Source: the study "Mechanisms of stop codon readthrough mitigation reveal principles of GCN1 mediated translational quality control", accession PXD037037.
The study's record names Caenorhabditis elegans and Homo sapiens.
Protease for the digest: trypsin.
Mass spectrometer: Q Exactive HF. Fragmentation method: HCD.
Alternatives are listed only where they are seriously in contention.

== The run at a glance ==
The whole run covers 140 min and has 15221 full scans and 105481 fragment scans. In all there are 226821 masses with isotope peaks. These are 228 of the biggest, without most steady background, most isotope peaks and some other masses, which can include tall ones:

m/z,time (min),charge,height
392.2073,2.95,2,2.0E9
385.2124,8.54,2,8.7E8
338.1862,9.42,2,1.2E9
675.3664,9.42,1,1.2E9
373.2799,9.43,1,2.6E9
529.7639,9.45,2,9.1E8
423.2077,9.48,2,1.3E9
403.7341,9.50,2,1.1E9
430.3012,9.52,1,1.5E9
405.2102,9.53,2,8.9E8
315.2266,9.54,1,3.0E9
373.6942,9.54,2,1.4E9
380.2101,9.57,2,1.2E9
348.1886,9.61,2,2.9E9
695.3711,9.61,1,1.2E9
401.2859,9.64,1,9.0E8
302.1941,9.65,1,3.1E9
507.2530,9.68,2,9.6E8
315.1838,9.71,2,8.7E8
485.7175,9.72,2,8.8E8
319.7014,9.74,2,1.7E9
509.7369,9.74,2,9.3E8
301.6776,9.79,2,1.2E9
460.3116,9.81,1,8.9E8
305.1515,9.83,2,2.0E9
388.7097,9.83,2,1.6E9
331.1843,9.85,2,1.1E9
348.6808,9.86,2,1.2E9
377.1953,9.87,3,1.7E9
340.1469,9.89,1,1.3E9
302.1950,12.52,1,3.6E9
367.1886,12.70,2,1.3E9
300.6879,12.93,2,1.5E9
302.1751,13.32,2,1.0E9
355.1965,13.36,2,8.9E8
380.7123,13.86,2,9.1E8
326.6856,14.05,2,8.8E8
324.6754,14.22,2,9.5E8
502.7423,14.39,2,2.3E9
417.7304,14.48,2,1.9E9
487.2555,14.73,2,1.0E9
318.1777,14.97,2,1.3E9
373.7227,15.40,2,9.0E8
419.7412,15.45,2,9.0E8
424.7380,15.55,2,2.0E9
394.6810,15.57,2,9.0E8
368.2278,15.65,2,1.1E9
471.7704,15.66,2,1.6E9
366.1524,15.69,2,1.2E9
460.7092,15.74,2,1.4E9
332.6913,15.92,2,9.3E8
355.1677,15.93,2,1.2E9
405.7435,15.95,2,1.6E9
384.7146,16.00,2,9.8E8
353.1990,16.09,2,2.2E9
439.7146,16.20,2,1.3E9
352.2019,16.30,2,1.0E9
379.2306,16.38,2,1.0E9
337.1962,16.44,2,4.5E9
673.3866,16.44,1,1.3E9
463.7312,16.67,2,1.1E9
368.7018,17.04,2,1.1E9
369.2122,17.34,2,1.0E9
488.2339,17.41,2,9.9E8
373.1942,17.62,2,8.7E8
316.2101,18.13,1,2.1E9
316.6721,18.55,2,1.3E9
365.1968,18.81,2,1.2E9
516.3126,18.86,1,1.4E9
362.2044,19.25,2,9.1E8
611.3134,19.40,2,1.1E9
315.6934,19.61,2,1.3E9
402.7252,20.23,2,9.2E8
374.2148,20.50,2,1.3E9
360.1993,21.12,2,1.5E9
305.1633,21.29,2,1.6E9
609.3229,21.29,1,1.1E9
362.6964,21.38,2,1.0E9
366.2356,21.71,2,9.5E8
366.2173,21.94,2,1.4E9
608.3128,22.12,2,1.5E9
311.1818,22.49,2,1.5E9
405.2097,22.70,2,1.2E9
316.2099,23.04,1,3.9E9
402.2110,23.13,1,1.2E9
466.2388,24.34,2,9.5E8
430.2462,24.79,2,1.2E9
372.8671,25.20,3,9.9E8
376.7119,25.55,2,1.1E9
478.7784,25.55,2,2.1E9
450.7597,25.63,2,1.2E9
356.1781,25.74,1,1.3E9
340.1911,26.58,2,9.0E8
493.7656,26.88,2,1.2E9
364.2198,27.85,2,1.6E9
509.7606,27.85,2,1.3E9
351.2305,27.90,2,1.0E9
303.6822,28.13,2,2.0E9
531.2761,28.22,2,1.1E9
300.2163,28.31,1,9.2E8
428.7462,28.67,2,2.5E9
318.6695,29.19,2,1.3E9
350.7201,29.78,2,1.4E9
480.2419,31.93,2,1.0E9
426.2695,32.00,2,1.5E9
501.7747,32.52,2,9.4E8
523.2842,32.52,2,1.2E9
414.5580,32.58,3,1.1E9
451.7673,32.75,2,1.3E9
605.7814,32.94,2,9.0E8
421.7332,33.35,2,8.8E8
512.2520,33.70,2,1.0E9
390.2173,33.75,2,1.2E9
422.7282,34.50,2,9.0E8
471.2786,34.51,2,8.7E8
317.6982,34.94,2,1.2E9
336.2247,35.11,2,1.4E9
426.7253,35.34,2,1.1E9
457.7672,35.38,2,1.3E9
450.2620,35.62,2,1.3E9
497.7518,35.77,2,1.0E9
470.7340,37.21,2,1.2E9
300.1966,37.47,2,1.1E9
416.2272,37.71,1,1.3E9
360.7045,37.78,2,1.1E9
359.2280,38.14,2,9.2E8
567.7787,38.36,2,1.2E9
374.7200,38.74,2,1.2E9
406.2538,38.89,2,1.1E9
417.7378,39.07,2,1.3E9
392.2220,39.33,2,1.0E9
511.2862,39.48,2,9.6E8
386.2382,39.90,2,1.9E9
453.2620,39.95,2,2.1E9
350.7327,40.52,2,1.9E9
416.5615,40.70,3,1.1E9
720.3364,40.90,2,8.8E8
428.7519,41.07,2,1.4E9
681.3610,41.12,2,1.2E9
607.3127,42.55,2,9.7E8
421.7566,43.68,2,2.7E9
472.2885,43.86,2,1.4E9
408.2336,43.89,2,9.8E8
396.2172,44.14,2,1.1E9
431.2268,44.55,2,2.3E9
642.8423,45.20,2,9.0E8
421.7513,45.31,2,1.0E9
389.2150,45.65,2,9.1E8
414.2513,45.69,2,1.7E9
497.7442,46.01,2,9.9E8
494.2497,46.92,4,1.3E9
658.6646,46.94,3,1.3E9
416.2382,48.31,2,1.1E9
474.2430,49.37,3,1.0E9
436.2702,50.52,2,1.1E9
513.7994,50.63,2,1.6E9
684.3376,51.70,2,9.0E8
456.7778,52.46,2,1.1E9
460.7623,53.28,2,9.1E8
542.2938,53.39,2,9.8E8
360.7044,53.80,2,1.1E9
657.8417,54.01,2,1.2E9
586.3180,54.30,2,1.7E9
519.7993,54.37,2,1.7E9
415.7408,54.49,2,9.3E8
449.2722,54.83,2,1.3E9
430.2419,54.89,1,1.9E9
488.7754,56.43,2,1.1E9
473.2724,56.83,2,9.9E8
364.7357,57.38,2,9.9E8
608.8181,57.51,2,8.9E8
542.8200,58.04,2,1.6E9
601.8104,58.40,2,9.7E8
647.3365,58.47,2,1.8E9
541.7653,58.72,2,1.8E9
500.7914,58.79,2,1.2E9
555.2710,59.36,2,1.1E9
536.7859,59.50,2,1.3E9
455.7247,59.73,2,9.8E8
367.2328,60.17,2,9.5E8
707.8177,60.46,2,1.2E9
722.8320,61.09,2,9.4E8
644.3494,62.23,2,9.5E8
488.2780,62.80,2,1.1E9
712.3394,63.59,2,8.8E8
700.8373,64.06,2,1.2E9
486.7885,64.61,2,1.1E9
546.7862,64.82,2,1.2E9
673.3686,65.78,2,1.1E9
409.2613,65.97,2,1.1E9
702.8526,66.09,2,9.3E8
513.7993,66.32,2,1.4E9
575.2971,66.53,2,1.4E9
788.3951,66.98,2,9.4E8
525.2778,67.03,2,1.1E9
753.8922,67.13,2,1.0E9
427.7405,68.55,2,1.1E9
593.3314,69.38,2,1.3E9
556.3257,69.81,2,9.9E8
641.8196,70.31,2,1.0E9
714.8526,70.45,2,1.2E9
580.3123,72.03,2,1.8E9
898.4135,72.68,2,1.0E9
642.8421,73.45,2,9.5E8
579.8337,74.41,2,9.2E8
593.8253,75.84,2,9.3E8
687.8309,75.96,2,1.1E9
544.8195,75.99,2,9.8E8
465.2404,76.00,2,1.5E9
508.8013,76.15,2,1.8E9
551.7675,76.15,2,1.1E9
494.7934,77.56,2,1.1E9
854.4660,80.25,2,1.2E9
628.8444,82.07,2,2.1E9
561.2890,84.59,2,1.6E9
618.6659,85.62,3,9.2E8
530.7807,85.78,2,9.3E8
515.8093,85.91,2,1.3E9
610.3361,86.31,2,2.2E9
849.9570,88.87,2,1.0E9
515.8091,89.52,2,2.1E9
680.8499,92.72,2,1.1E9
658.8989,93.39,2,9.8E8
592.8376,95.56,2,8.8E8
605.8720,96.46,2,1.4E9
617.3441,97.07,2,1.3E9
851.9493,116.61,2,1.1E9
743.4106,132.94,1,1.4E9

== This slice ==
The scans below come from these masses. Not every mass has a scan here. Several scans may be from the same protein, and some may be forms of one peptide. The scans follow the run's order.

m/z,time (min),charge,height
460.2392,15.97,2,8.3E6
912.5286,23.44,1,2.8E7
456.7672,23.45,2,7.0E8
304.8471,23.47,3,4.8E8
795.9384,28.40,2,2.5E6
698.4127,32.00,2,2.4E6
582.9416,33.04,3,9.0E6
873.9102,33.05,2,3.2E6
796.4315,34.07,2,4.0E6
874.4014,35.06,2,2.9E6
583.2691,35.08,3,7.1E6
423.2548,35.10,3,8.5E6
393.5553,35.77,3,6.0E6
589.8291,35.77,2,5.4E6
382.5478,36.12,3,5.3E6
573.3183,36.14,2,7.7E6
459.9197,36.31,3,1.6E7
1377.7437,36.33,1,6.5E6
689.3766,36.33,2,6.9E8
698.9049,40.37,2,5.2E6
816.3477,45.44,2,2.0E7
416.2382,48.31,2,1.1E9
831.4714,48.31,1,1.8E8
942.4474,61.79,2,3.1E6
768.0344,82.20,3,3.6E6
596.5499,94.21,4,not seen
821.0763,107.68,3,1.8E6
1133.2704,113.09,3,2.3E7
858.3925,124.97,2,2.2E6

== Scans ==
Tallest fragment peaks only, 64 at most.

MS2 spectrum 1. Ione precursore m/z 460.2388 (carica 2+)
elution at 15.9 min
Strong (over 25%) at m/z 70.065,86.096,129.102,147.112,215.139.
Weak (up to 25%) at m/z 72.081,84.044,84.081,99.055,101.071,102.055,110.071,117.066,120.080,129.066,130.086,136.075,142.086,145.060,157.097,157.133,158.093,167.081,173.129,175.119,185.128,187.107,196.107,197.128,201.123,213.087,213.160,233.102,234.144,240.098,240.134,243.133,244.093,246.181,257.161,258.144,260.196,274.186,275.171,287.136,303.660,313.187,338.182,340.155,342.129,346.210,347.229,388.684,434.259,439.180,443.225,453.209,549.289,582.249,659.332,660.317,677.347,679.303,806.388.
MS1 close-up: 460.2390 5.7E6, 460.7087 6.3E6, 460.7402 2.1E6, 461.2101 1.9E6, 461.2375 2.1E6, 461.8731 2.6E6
Proposed sequence: LEQDSSLK
Conf.: 99%
Could also be: none
Fragment matches:
84.04 → imm(E-H2O)
84.08 → imm(K-NH3)
86.10 → imm(L/I)
101.07 → imm(Q)
102.06 → imm(E)
129.10 → y1-H2O
130.09 → y1-NH3
147.11 → y1
215.14 → a2
243.13 → b2
260.20 → y2
347.23 → y3
434.26 → y4
549.29 → y5
659.33 → y6-H2O
660.32 → y6-NH3
677.35 → y6
806.39 → y7

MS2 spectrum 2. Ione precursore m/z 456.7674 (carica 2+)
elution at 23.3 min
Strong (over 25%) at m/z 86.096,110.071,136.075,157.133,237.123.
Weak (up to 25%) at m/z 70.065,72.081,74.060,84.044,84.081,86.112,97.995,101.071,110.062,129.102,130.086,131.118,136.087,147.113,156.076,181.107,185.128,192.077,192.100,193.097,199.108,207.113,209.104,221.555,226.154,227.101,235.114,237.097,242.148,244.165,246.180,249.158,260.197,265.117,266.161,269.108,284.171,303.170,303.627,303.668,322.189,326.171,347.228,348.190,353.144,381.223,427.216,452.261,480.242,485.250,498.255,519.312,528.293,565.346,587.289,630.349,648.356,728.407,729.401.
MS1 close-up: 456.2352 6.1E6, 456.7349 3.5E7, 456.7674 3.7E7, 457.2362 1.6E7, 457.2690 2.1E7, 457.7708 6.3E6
Proposed sequence: LAYIAHPK
Conf.: 99%
Could also be: none
Fragment matches:
70.07 → imm(P)
84.08 → imm(K-NH3)
86.10 → imm(L/I)
110.07 → imm(H)
129.10 → y1-H2O
130.09 → y1-NH3
136.08 → imm(Y)
147.11 → y1
157.13 → a2
181.11 → internal AH-CO
185.13 → b2
209.10 → internal AH
226.15 → y2-H2O
244.17 → y2
322.19 → internal IAH
348.19 → b3
381.22 → y3
452.26 → y4
485.25 → internal YIAH
565.35 → y5
728.41 → y6

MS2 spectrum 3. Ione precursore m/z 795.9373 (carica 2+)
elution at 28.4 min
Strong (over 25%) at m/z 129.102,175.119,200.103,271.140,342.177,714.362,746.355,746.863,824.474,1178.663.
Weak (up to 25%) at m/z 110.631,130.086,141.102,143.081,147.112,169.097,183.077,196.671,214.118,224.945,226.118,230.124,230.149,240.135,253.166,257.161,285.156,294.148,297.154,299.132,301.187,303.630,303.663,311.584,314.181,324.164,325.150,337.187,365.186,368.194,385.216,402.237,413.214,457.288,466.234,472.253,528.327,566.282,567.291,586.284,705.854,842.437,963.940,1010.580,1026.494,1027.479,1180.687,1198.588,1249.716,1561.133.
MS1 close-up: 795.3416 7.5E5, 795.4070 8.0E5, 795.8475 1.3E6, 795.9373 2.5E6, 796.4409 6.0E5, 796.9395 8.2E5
Proposed sequence: AQAAAPASVPAQAPK[Carbamidomethyl]R
Conf.: 75%
Could also be: none
Fragment matches:
141.10 → internal AP-CO
143.08 → internal AA
169.10 → internal AP
175.12 → y1
183.08 → b2-NH3
200.10 → b2
214.12 → internal AAA
240.14 → internal AAP
271.14 → b3
297.15 → internal PAQ
314.18 → a4
324.16 → b4-H2O
325.15 → b4-NH3
342.18 → b4
368.19 → internal PAQA
385.22 → a5
413.21 → b5
457.29 → y3
528.33 → y4
824.47 → y7
1010.58 → y9
1178.66 → y11

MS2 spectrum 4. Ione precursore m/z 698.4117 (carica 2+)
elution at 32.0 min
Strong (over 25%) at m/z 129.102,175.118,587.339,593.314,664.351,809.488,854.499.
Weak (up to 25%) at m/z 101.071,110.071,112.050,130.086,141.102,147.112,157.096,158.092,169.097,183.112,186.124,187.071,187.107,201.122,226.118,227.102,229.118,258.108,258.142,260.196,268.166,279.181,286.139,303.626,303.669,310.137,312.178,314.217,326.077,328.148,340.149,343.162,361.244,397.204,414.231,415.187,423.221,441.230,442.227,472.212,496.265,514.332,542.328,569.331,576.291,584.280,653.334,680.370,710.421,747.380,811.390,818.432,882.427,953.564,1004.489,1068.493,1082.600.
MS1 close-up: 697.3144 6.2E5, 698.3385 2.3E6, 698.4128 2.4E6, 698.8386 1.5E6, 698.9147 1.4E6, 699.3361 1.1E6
Proposed sequence: K[Carbamidomethyl]KEVPAVPETLK
Conf.: 70%
Could also be: KK[Carbamidomethyl]EVPAVPETLK, 15%; [Carbamidomethyl]-KKEVPAVPETLK, 5%
Fragment matches, assuming the first:
129.10 → y1-H2O
130.09 → y1-NH3
147.11 → y1
260.20 → y2
268.17 → internal VPA
310.14 → internal PET-H2O
314.22 → b2
328.15 → internal PET
361.24 → y3
397.20 → internal EVPA
441.23 → internal PETL
514.33 → a4
542.33 → b4
569.33 → y5-H2O
587.34 → y5
710.42 → b6
809.49 → b7
854.50 → y8
953.56 → y9
1082.60 → y10

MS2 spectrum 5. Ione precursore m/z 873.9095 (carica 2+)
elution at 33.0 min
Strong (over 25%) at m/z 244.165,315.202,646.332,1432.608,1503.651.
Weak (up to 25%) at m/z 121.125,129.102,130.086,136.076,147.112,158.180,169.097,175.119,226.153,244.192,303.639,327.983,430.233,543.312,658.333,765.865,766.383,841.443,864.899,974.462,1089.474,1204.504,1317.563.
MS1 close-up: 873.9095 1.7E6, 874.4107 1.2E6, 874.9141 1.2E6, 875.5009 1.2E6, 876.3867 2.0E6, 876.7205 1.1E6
Proposed sequence: SETRENGVTDDLDAPK
Conf.: 99%
Could also be: none
Fragment matches:
129.10 → y1-H2O
130.09 → y1-NH3
147.11 → y1
169.10 → internal AP
226.15 → y2-H2O
244.17 → y2
315.20 → y3
430.23 → y4
543.31 → y5
658.33 → y6
765.87 → y14++
864.90 → precursor-H2O++
974.46 → b9
1089.47 → b10
1204.50 → b11
1432.61 → b13
1503.65 → b14

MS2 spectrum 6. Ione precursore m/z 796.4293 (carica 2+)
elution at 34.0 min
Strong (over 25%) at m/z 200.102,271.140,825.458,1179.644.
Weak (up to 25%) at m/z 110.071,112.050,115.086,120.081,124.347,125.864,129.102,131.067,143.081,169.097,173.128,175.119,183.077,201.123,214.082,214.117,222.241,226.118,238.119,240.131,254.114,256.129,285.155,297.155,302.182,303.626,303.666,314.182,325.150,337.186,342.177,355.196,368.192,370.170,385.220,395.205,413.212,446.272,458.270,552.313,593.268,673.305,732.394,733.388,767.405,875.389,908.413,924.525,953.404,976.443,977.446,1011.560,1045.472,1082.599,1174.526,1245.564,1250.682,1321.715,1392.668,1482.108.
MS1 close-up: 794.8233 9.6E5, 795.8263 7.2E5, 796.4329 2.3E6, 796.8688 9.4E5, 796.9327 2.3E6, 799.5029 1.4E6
Proposed sequence: AQAAAPASVPAQAPK[Carboxymethyl]R
Conf.: 75%
Could also be: none
Fragment matches:
115.09 → internal AA-CO
143.08 → internal AA
169.10 → internal AP
175.12 → y1
183.08 → b2-NH3
200.10 → b2
214.12 → internal AAA
238.12 → internal PAS-H2O
254.11 → b3-NH3
256.13 → internal PAS
271.14 → b3
297.16 → internal PAQ
314.18 → a4
325.15 → b4-NH3
342.18 → b4
355.20 → internal APK[Carboxymethyl]
368.19 → internal PAQA
385.22 → a5
395.21 → b5-H2O
413.21 → b5
458.27 → y3
767.41 → b9
825.46 → y7
924.53 → y8
1011.56 → y9
1082.60 → y10
1179.64 → y11
1250.68 → y12
1321.72 → y13

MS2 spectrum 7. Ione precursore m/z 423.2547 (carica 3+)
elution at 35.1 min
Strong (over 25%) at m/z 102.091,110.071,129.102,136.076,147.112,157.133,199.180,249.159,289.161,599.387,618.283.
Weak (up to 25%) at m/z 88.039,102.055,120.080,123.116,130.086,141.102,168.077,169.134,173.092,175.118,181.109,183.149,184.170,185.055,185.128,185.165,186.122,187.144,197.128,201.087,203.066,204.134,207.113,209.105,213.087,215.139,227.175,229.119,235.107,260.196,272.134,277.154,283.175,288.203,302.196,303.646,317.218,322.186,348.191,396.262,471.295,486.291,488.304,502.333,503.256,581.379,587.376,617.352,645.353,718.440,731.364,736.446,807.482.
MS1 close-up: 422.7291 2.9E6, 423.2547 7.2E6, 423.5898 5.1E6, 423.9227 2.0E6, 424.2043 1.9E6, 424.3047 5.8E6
Compared with scan 2, the neutral mass is about 355.22 Da heavier. Shared peaks include that scan's b2, b3 and y1. Shifted by that mass: that scan's y2 to 599.39 (y5 here), y3 to 736.45 (y6 here), y4 to 807.48 (y7 here).
Proposed sequence: LAYIAHPK[Carbamidomethyl]LGK
Conf.: 90%
Could also be: none
Fragment matches:
110.07 → imm(H)
129.10 → y1-H2O
130.09 → y1-NH3
136.08 → imm(Y)
147.11 → y1
157.13 → a2
185.13 → b2
186.12 → y2-H2O
204.13 → y2
317.22 → y3
322.19 → internal IAH
348.19 → b3
396.26 → internal PK[Carbamidomethyl]L
502.33 → y4
599.39 → y5
736.45 → y6
807.48 → y7

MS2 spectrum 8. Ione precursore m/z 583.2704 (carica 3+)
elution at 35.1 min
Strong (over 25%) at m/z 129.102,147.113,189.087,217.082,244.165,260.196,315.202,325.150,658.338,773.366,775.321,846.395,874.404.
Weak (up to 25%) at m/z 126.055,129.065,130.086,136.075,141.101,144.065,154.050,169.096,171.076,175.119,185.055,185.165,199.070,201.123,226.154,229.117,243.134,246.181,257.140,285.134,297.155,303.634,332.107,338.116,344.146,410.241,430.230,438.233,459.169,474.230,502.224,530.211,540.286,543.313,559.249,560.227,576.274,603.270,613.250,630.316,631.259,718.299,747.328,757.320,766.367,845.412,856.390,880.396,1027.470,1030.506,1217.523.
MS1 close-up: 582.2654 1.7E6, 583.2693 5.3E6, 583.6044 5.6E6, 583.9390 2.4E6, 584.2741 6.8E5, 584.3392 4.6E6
Relative to scan 5, the neutral mass is about 0.98 Da heavier. Shared peaks include scan 5's y1, y2, y3, y4, y5 and y6. Shifted by that mass, divided by the ion's charge: scan 5's y14++ to 766.37.
Proposed sequence: SETREN[Deamidated]GVTDDLDAPK
Conf.: 99%
Could also be: none
Fragment matches:
129.10 → y1-H2O
130.09 → y1-NH3
141.10 → internal AP-CO
147.11 → y1
169.10 → internal AP
189.09 → a2
199.07 → b2-H2O
201.12 → internal VT
217.08 → b2
226.15 → y2-H2O
229.12 → internal DL
244.17 → y2
315.20 → y3
332.11 → internal TDD
344.15 → internal DDL
430.23 → y4
459.17 → internal DDLD
474.23 → b4
502.22 → internal TREN[Deamidated]
543.31 → y5
603.27 → b5
658.34 → y6
718.30 → b6
747.33 → a7
766.37 → y14++
773.37 → y7
775.32 → b7
874.40 → precursor++
1030.51 → y10

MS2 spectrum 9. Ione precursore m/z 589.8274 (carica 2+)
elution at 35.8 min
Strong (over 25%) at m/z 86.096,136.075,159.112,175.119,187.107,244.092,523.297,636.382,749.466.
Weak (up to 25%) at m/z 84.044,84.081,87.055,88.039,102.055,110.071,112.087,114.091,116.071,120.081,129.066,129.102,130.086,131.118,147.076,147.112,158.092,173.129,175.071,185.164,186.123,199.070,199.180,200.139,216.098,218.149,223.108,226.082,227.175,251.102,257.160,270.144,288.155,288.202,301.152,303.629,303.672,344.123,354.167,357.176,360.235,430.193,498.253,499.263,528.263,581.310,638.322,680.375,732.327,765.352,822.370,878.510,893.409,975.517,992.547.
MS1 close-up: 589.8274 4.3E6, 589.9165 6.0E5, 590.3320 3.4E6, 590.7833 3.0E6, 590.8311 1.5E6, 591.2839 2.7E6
Proposed sequence: SVNELIYK[Carbamidomethyl]R
Conf.: 90%
Could also be: none
Fragment matches:
84.04 → imm(E-H2O)
86.10 → imm(L/I)
87.06 → imm(N)
102.06 → imm(E)
112.09 → imm(R-NH3)
136.08 → imm(Y)
158.09 → y1-NH3
159.11 → a2
175.12 → y1
187.11 → b2
199.18 → internal LI-CO
216.10 → internal NE-CO
226.08 → internal NE-H2O
227.18 → internal LI
244.09 → internal NE
301.15 → b3
357.18 → internal NEL
360.24 → y2
430.19 → b4
523.30 → y3
581.31 → precursor-NH3++
636.38 → y4
749.47 → y5
878.51 → y6
975.52 → y7-NH3
992.55 → y7

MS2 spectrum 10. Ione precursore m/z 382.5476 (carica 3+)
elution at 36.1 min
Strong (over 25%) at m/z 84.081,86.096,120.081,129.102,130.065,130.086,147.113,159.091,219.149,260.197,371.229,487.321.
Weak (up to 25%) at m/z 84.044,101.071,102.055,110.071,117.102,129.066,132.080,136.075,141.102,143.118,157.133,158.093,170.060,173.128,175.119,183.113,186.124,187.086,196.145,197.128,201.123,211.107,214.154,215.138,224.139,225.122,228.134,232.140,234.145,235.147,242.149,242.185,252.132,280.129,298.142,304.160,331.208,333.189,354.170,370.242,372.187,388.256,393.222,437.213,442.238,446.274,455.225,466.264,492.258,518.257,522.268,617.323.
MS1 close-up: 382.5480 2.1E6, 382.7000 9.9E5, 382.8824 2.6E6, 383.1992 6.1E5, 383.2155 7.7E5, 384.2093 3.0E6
Proposed sequence: EK[Carbamidomethyl]GTWVQLK
Conf.: 65%
Could also be: [Carbamidomethyl]-EKGTWVQLK, 5%
Fragment matches, assuming the first:
84.04 → imm(E-H2O)
84.08 → imm(K-NH3)
86.10 → imm(L/I)
101.07 → imm(Q)
102.06 → a1
129.10 → y1-H2O
130.09 → y1-NH3
147.11 → y1
159.09 → imm(W)
242.19 → y2-H2O
260.20 → y2
298.14 → b2-NH3
370.24 → y3-H2O
371.23 → y3-NH3
372.19 → b3
388.26 → y3
455.23 → b4-H2O
487.32 → y4

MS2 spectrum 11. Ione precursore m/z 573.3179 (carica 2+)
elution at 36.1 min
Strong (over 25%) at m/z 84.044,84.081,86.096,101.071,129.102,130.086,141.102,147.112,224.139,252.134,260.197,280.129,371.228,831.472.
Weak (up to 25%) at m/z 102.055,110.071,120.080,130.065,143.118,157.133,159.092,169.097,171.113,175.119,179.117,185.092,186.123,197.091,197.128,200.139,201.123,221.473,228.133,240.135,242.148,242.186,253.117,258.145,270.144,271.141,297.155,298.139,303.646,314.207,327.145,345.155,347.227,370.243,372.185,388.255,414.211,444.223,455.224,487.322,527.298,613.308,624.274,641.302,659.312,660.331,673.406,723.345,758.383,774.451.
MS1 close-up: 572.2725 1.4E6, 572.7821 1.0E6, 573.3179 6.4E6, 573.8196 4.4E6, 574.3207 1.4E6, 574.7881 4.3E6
Proposed sequence: EK[Carbamidomethyl]GTWVQLK
Conf.: 55%
Could also be: [Carbamidomethyl]-EKGTWVQLK, 20%
Fragment matches, assuming the first:
84.04 → imm(E-H2O)
84.08 → imm(K-NH3)
86.10 → imm(L/I)
101.07 → imm(Q)
102.06 → a1
129.10 → y1-H2O
130.09 → y1-NH3
147.11 → y1
159.09 → imm(W)
200.14 → internal VQ-CO
228.13 → internal VQ
242.15 → internal QL
242.19 → y2-H2O
260.20 → y2
297.16 → b2-H2O
298.14 → b2-NH3
327.15 → internal GTW-H2O
345.16 → internal GTW
370.24 → y3-H2O
371.23 → y3-NH3
372.19 → b3
388.26 → y3
414.21 → internal WVQ
444.22 → internal GTWV
455.22 → b4-H2O
487.32 → y4
527.30 → internal WVQL
641.30 → b5-H2O
659.31 → b5
673.41 → y5
758.38 → b6
774.45 → y6
831.47 → y7

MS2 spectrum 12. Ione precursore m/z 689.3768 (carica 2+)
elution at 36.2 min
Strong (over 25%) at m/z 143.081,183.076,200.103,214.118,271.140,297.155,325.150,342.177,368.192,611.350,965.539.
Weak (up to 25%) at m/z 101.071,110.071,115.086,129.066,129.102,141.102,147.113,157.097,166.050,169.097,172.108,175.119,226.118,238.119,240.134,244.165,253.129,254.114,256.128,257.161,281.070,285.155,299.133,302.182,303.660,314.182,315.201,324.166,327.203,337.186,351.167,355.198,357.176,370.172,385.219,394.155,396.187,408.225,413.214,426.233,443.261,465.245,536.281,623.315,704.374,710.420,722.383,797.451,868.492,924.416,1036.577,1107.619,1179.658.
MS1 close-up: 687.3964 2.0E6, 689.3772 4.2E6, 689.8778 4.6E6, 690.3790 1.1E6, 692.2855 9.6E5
Proposed sequence: AQAAAPASVPAQAPK
Conf.: 99%
Could also be: none
Fragment matches:
101.07 → imm(Q)
115.09 → internal AA-CO
129.10 → y1-H2O
141.10 → internal AP-CO
143.08 → internal AA
147.11 → y1
169.10 → internal AP
172.11 → a2
183.08 → b2-NH3
200.10 → b2
214.12 → internal AAA
238.12 → internal PAS-H2O
240.13 → internal AAP
244.17 → y2
253.13 → b3-H2O
254.11 → b3-NH3
256.13 → internal PAS
271.14 → b3
297.16 → internal PAQ
314.18 → a4
315.20 → y3
324.17 → b4-H2O
325.15 → b4-NH3
342.18 → b4
355.20 → internal PASV
368.19 → internal PAQA
385.22 → a5
396.19 → b5-NH3
413.21 → b5
426.23 → y4-NH3
443.26 → y4
465.25 → internal PAQAP
611.35 → y6
710.42 → y7
797.45 → y8
868.49 → y9
965.54 → y10
1036.58 → y11
1107.62 → y12

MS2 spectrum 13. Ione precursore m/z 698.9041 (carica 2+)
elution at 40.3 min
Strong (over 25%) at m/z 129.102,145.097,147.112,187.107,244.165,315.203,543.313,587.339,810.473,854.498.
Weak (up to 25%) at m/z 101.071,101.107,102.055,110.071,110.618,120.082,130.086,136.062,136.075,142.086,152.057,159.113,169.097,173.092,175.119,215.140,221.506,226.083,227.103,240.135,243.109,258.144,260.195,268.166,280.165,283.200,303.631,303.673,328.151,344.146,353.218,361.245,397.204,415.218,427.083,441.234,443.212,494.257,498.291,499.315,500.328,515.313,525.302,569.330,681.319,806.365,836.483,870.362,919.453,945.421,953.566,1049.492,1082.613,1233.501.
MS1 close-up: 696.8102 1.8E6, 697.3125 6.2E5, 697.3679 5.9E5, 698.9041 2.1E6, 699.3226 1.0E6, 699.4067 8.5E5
Proposed sequence: K[Carboxymethyl]KEVPAVPETLK
Conf.: 70%
Could also be: none
Fragment matches:
101.11 → imm(K)
102.06 → imm(E)
129.10 → y1-H2O
130.09 → y1-NH3
147.11 → y1
159.11 → a1
169.10 → internal PA
215.14 → internal TL
227.10 → internal PE
240.14 → internal KE-H2O
258.14 → internal KE
260.20 → y2
268.17 → internal VPA
315.20 → b2
328.15 → internal PET
361.25 → y3
441.23 → internal PETL
494.26 → internal PAVPE
525.30 → b4-H2O
543.31 → b4
569.33 → y5-H2O
587.34 → y5
810.47 → b7
836.48 → y8-H2O
854.50 → y8
953.57 → y9
1082.61 → y10

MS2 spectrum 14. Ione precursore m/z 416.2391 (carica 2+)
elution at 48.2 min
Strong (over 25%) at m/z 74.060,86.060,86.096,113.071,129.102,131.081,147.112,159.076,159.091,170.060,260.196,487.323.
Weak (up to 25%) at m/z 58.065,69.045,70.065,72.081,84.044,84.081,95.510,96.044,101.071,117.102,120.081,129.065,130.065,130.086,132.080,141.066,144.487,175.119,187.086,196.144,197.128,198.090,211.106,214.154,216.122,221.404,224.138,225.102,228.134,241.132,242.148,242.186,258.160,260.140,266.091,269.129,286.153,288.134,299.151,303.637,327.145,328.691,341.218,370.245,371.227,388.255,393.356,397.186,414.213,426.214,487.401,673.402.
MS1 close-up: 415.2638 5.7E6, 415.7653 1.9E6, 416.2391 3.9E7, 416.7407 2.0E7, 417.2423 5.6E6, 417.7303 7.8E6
Proposed sequence: GTWVQLK
Conf.: 98%
Could also be: none
Fragment matches:
72.08 → imm(V)
74.06 → imm(T)
84.04 → imm(Q-NH3)
84.08 → imm(K-NH3)
86.10 → imm(L/I)
101.07 → imm(Q)
129.10 → y1-H2O
130.09 → y1-NH3
131.08 → a2
141.07 → b2-H2O
147.11 → y1
159.08 → b2
159.09 → imm(W)
214.15 → internal QL-CO
228.13 → internal VQ
242.15 → internal QL
242.19 → y2-H2O
258.16 → internal WV-CO
260.14 → internal TW-CO
260.20 → y2
286.15 → internal WV
288.13 → internal TW
327.15 → b3-H2O
328.69 → y5-NH3++
341.22 → internal VQL
370.25 → y3-H2O
371.23 → y3-NH3
388.26 → y3
414.21 → internal WVQ
426.21 → b4-H2O
487.32 → y4
673.40 → y5

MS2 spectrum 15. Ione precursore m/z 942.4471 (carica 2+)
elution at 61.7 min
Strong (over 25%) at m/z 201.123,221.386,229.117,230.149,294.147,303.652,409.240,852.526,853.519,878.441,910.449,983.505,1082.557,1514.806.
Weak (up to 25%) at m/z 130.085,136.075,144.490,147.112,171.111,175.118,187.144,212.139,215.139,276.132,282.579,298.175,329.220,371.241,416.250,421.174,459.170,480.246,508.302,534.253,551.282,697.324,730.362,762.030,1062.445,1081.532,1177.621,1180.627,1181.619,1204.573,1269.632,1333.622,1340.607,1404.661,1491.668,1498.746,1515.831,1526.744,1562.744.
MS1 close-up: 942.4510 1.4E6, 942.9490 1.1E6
Proposed sequence: TIRPM[Oxidation]DMETIEASVM[Oxidation]K
Conf.: 80%
Could also be: TIRPMDM[Oxidation]ETIEASVM[Oxidation]K, 15%
Fragment matches, assuming the first:
130.09 → y1-NH3
147.11 → y1
187.14 → a2
215.14 → b2
230.15 → y2-CH4SO
294.15 → y2
329.22 → y3-CH4SO
371.24 → b3
416.25 → y4-CH4SO
480.25 → y4
534.25 → y5-NH3
551.28 → y5
730.36 → b6
910.45 → precursor-CH4SO++
1204.57 → b10
1333.62 → b11
1404.66 → b12
1491.67 → b13
1526.74 → b14-CH4SO

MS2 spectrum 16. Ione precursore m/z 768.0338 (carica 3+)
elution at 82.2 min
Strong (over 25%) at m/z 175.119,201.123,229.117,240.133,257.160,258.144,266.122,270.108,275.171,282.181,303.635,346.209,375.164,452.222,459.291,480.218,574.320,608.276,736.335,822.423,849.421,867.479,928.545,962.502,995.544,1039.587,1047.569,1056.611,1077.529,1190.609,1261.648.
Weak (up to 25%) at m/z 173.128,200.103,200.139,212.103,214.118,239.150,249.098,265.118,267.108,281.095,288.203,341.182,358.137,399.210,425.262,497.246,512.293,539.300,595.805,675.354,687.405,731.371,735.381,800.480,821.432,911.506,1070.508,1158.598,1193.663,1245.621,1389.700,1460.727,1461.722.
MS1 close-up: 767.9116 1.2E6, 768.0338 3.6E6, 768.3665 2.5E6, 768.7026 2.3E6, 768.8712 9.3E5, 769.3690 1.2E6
Proposed sequence: LSVAC[Carbamidomethyl]FYGGTSYQSQINHIR selected as M+1
Conf.: 70%
Could also be: none
Fragment matches:
173.13 → a2
175.12 → y1
201.12 → b2
282.18 → b3-H2O
288.20 → y2
425.26 → y3
539.30 → y4
867.48 → y7
995.54 → y8
1158.60 → y9
1245.62 → y10
1460.73 → y13
1461.72 → y13 isotope

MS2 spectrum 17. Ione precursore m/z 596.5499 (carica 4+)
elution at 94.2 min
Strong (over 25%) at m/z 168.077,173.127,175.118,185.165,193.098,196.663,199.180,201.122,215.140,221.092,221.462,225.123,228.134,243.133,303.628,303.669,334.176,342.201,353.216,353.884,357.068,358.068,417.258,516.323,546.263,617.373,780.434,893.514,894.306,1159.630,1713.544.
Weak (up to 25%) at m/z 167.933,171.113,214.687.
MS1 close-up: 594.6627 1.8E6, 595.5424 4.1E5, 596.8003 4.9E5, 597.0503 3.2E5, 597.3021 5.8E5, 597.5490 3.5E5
Proposed sequence: YGIIC[Carbamidomethyl]M[Oxidation]EDLIHEIYTVGK[Carbamidomethyl]R
Conf.: 75%
Could also be: none
Fragment matches:
175.12 → y1
193.10 → a2
221.09 → b2
334.18 → b3
342.20 → internal DLI
417.26 → y3
516.32 → y4
617.37 → y5
780.43 → y6
893.51 → y7
1159.63 → y9

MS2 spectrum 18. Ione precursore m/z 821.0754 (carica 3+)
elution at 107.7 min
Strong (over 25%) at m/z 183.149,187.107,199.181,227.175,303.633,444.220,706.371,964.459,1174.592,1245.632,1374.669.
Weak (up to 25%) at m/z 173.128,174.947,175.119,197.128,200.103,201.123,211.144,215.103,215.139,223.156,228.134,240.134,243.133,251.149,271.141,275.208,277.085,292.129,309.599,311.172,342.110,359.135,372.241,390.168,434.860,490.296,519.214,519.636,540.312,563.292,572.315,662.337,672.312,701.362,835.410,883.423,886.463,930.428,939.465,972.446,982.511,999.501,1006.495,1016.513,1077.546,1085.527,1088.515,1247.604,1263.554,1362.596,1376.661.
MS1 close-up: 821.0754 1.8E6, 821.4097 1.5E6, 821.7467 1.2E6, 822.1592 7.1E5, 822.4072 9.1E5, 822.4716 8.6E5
Proposed sequence: LLWGDIM[Oxidation]ELEAPLEESESQKK
Conf.: 99%
Could also be: none
Fragment matches:
199.18 → a2
227.18 → b2
275.21 → y2
359.14 → internal WGD
390.17 → internal IM[Oxidation]E
490.30 → y4
519.21 → internal M[Oxidation]ELE
706.37 → y6
835.41 → y7
964.46 → y8
1077.55 → y9
1174.59 → y10
1245.63 → y11
1374.67 → y12

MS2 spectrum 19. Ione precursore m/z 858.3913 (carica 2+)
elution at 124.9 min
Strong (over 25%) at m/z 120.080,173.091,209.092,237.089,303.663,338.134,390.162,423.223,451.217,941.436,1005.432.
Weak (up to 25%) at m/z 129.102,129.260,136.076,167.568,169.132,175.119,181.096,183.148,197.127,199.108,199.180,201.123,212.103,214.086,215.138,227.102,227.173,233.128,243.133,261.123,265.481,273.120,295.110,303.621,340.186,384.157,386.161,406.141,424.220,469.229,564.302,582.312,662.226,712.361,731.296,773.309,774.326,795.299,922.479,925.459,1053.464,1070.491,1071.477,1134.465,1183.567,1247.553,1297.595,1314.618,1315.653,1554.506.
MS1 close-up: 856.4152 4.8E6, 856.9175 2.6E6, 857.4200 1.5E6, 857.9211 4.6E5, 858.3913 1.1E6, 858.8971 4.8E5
Proposed sequence: EPELLEPIPYEFM[Oxidation]A with a sodium ion in place of a proton (+21.982 Da) (unlocalised)
Conf.: 90%
Could also be: none
Fragment matches:
120.08 → imm(F)
136.08 → imm(Y)
173.09 → y2-CH4SO
199.11 → a2
199.18 → internal LL-CO
209.09 → b2-H2O
215.14 → internal EL-CO
227.10 → b2
227.17 → internal LL
233.13 → internal PY-CO
237.09 → y2
243.13 → internal EL
261.12 → internal PY
295.11 → internal FM[Oxidation]
338.13 → b3-H2O
340.19 → internal PEL
384.16 → y3
451.22 → b4-H2O
469.23 → b4
564.30 → b5-H2O
582.31 → b5
731.30 → y6-CH4SO
795.30 → y6
941.44 → y8-CH4SO
1005.43 → y8
1134.47 → y9
1183.57 → y10-CH4SO
1247.55 → y10
1314.62 → b11-H2O

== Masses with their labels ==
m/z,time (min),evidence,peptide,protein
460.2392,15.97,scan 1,LEQDSSLK,RBFA
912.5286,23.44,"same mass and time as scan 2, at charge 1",LAYIAHPK,RPL29
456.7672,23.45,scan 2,LAYIAHPK,RPL29
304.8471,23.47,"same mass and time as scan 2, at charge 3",LAYIAHPK,RPL29
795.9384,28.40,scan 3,AQAAAPASVPAQAPK[Carbamidomethyl]R (uncertain),"RPL29, if the peptide is right"
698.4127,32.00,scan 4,K[Carbamidomethyl]KEVPAVPETLK (site uncertain),RPL7
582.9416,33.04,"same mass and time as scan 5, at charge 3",SETRENGVTDDLDAPK,DDX50
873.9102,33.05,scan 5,SETRENGVTDDLDAPK,DDX50
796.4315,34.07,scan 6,AQAAAPASVPAQAPK[Carboxymethyl]R (uncertain),"RPL29, if the peptide is right"
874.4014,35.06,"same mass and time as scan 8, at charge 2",SETREN[Deamidated]GVTDDLDAPK,DDX50
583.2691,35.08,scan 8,SETREN[Deamidated]GVTDDLDAPK,DDX50
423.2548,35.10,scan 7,LAYIAHPK[Carbamidomethyl]LGK,RPL29
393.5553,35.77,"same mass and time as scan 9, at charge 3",SVNELIYK[Carbamidomethyl]R,RPL7
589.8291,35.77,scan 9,SVNELIYK[Carbamidomethyl]R,RPL7
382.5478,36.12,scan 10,EK[Carbamidomethyl]GTWVQLK (uncertain),"RPL21, if the peptide is right"
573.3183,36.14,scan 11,EK[Carbamidomethyl]GTWVQLK (uncertain),"RPL21, if the peptide is right"
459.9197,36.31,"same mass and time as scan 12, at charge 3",AQAAAPASVPAQAPK,RPL29
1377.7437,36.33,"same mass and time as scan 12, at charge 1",AQAAAPASVPAQAPK,RPL29
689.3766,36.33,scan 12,AQAAAPASVPAQAPK,RPL29
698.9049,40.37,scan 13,K[Carboxymethyl]KEVPAVPETLK (uncertain),"RPL7, if the peptide is right"
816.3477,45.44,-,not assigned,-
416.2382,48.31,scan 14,GTWVQLK,RPL21
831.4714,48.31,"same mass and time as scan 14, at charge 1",GTWVQLK,RPL21
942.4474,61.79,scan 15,TIRPM[Oxidation]DMETIEASVM[Oxidation]K (site uncertain),PDHB
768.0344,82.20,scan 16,LSVAC[Carbamidomethyl]FYGGTSYQSQINHIR selected as M+1 (uncertain),"DDX50, if the peptide is right"
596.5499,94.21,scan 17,YGIIC[Carbamidomethyl]M[Oxidation]EDLIHEIYTVGK[Carbamidomethyl]R (uncertain),"RPL7, if the peptide is right"
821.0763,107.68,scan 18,LLWGDIM[Oxidation]ELEAPLEESESQKK,DDX50
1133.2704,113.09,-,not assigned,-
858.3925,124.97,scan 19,EPELLEPIPYEFM[Oxidation]A with a sodium ion in place of a proton (+21.982 Da) (unlocalised),RPL21

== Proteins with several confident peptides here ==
- Scans 2, 7 and 12: 3 peptides of Large ribosomal subunit protein eL29 (RPL29, P47914, Homo sapiens). These scans cover residues 96-106 and 135-149 of its 159 residues. Scans 3 and 6 may belong here too.
- Scans 4 and 9: 2 peptides of Large ribosomal subunit protein uL30 (RPL7, P18124, Homo sapiens). These scans cover residues 8-19 and 149-157 of its 248 residues. Scans 13 and 17 may belong here too.
- Scans 5, 8 and 18: 2 peptides of ATP-dependent RNA helicase DDX50 (DDX50, Q9BQ39, Homo sapiens). These scans cover residues 5-25 and 45-60 of its 737 residues. Scan 16 may belong here too.
- Scans 14 and 19: 2 peptides of Large ribosomal subunit protein eL21 (RPL21, P46778, Homo sapiens). These scans cover residues 123-129 and 147-160 of its 160 residues. Scans 10 and 11 may belong here too.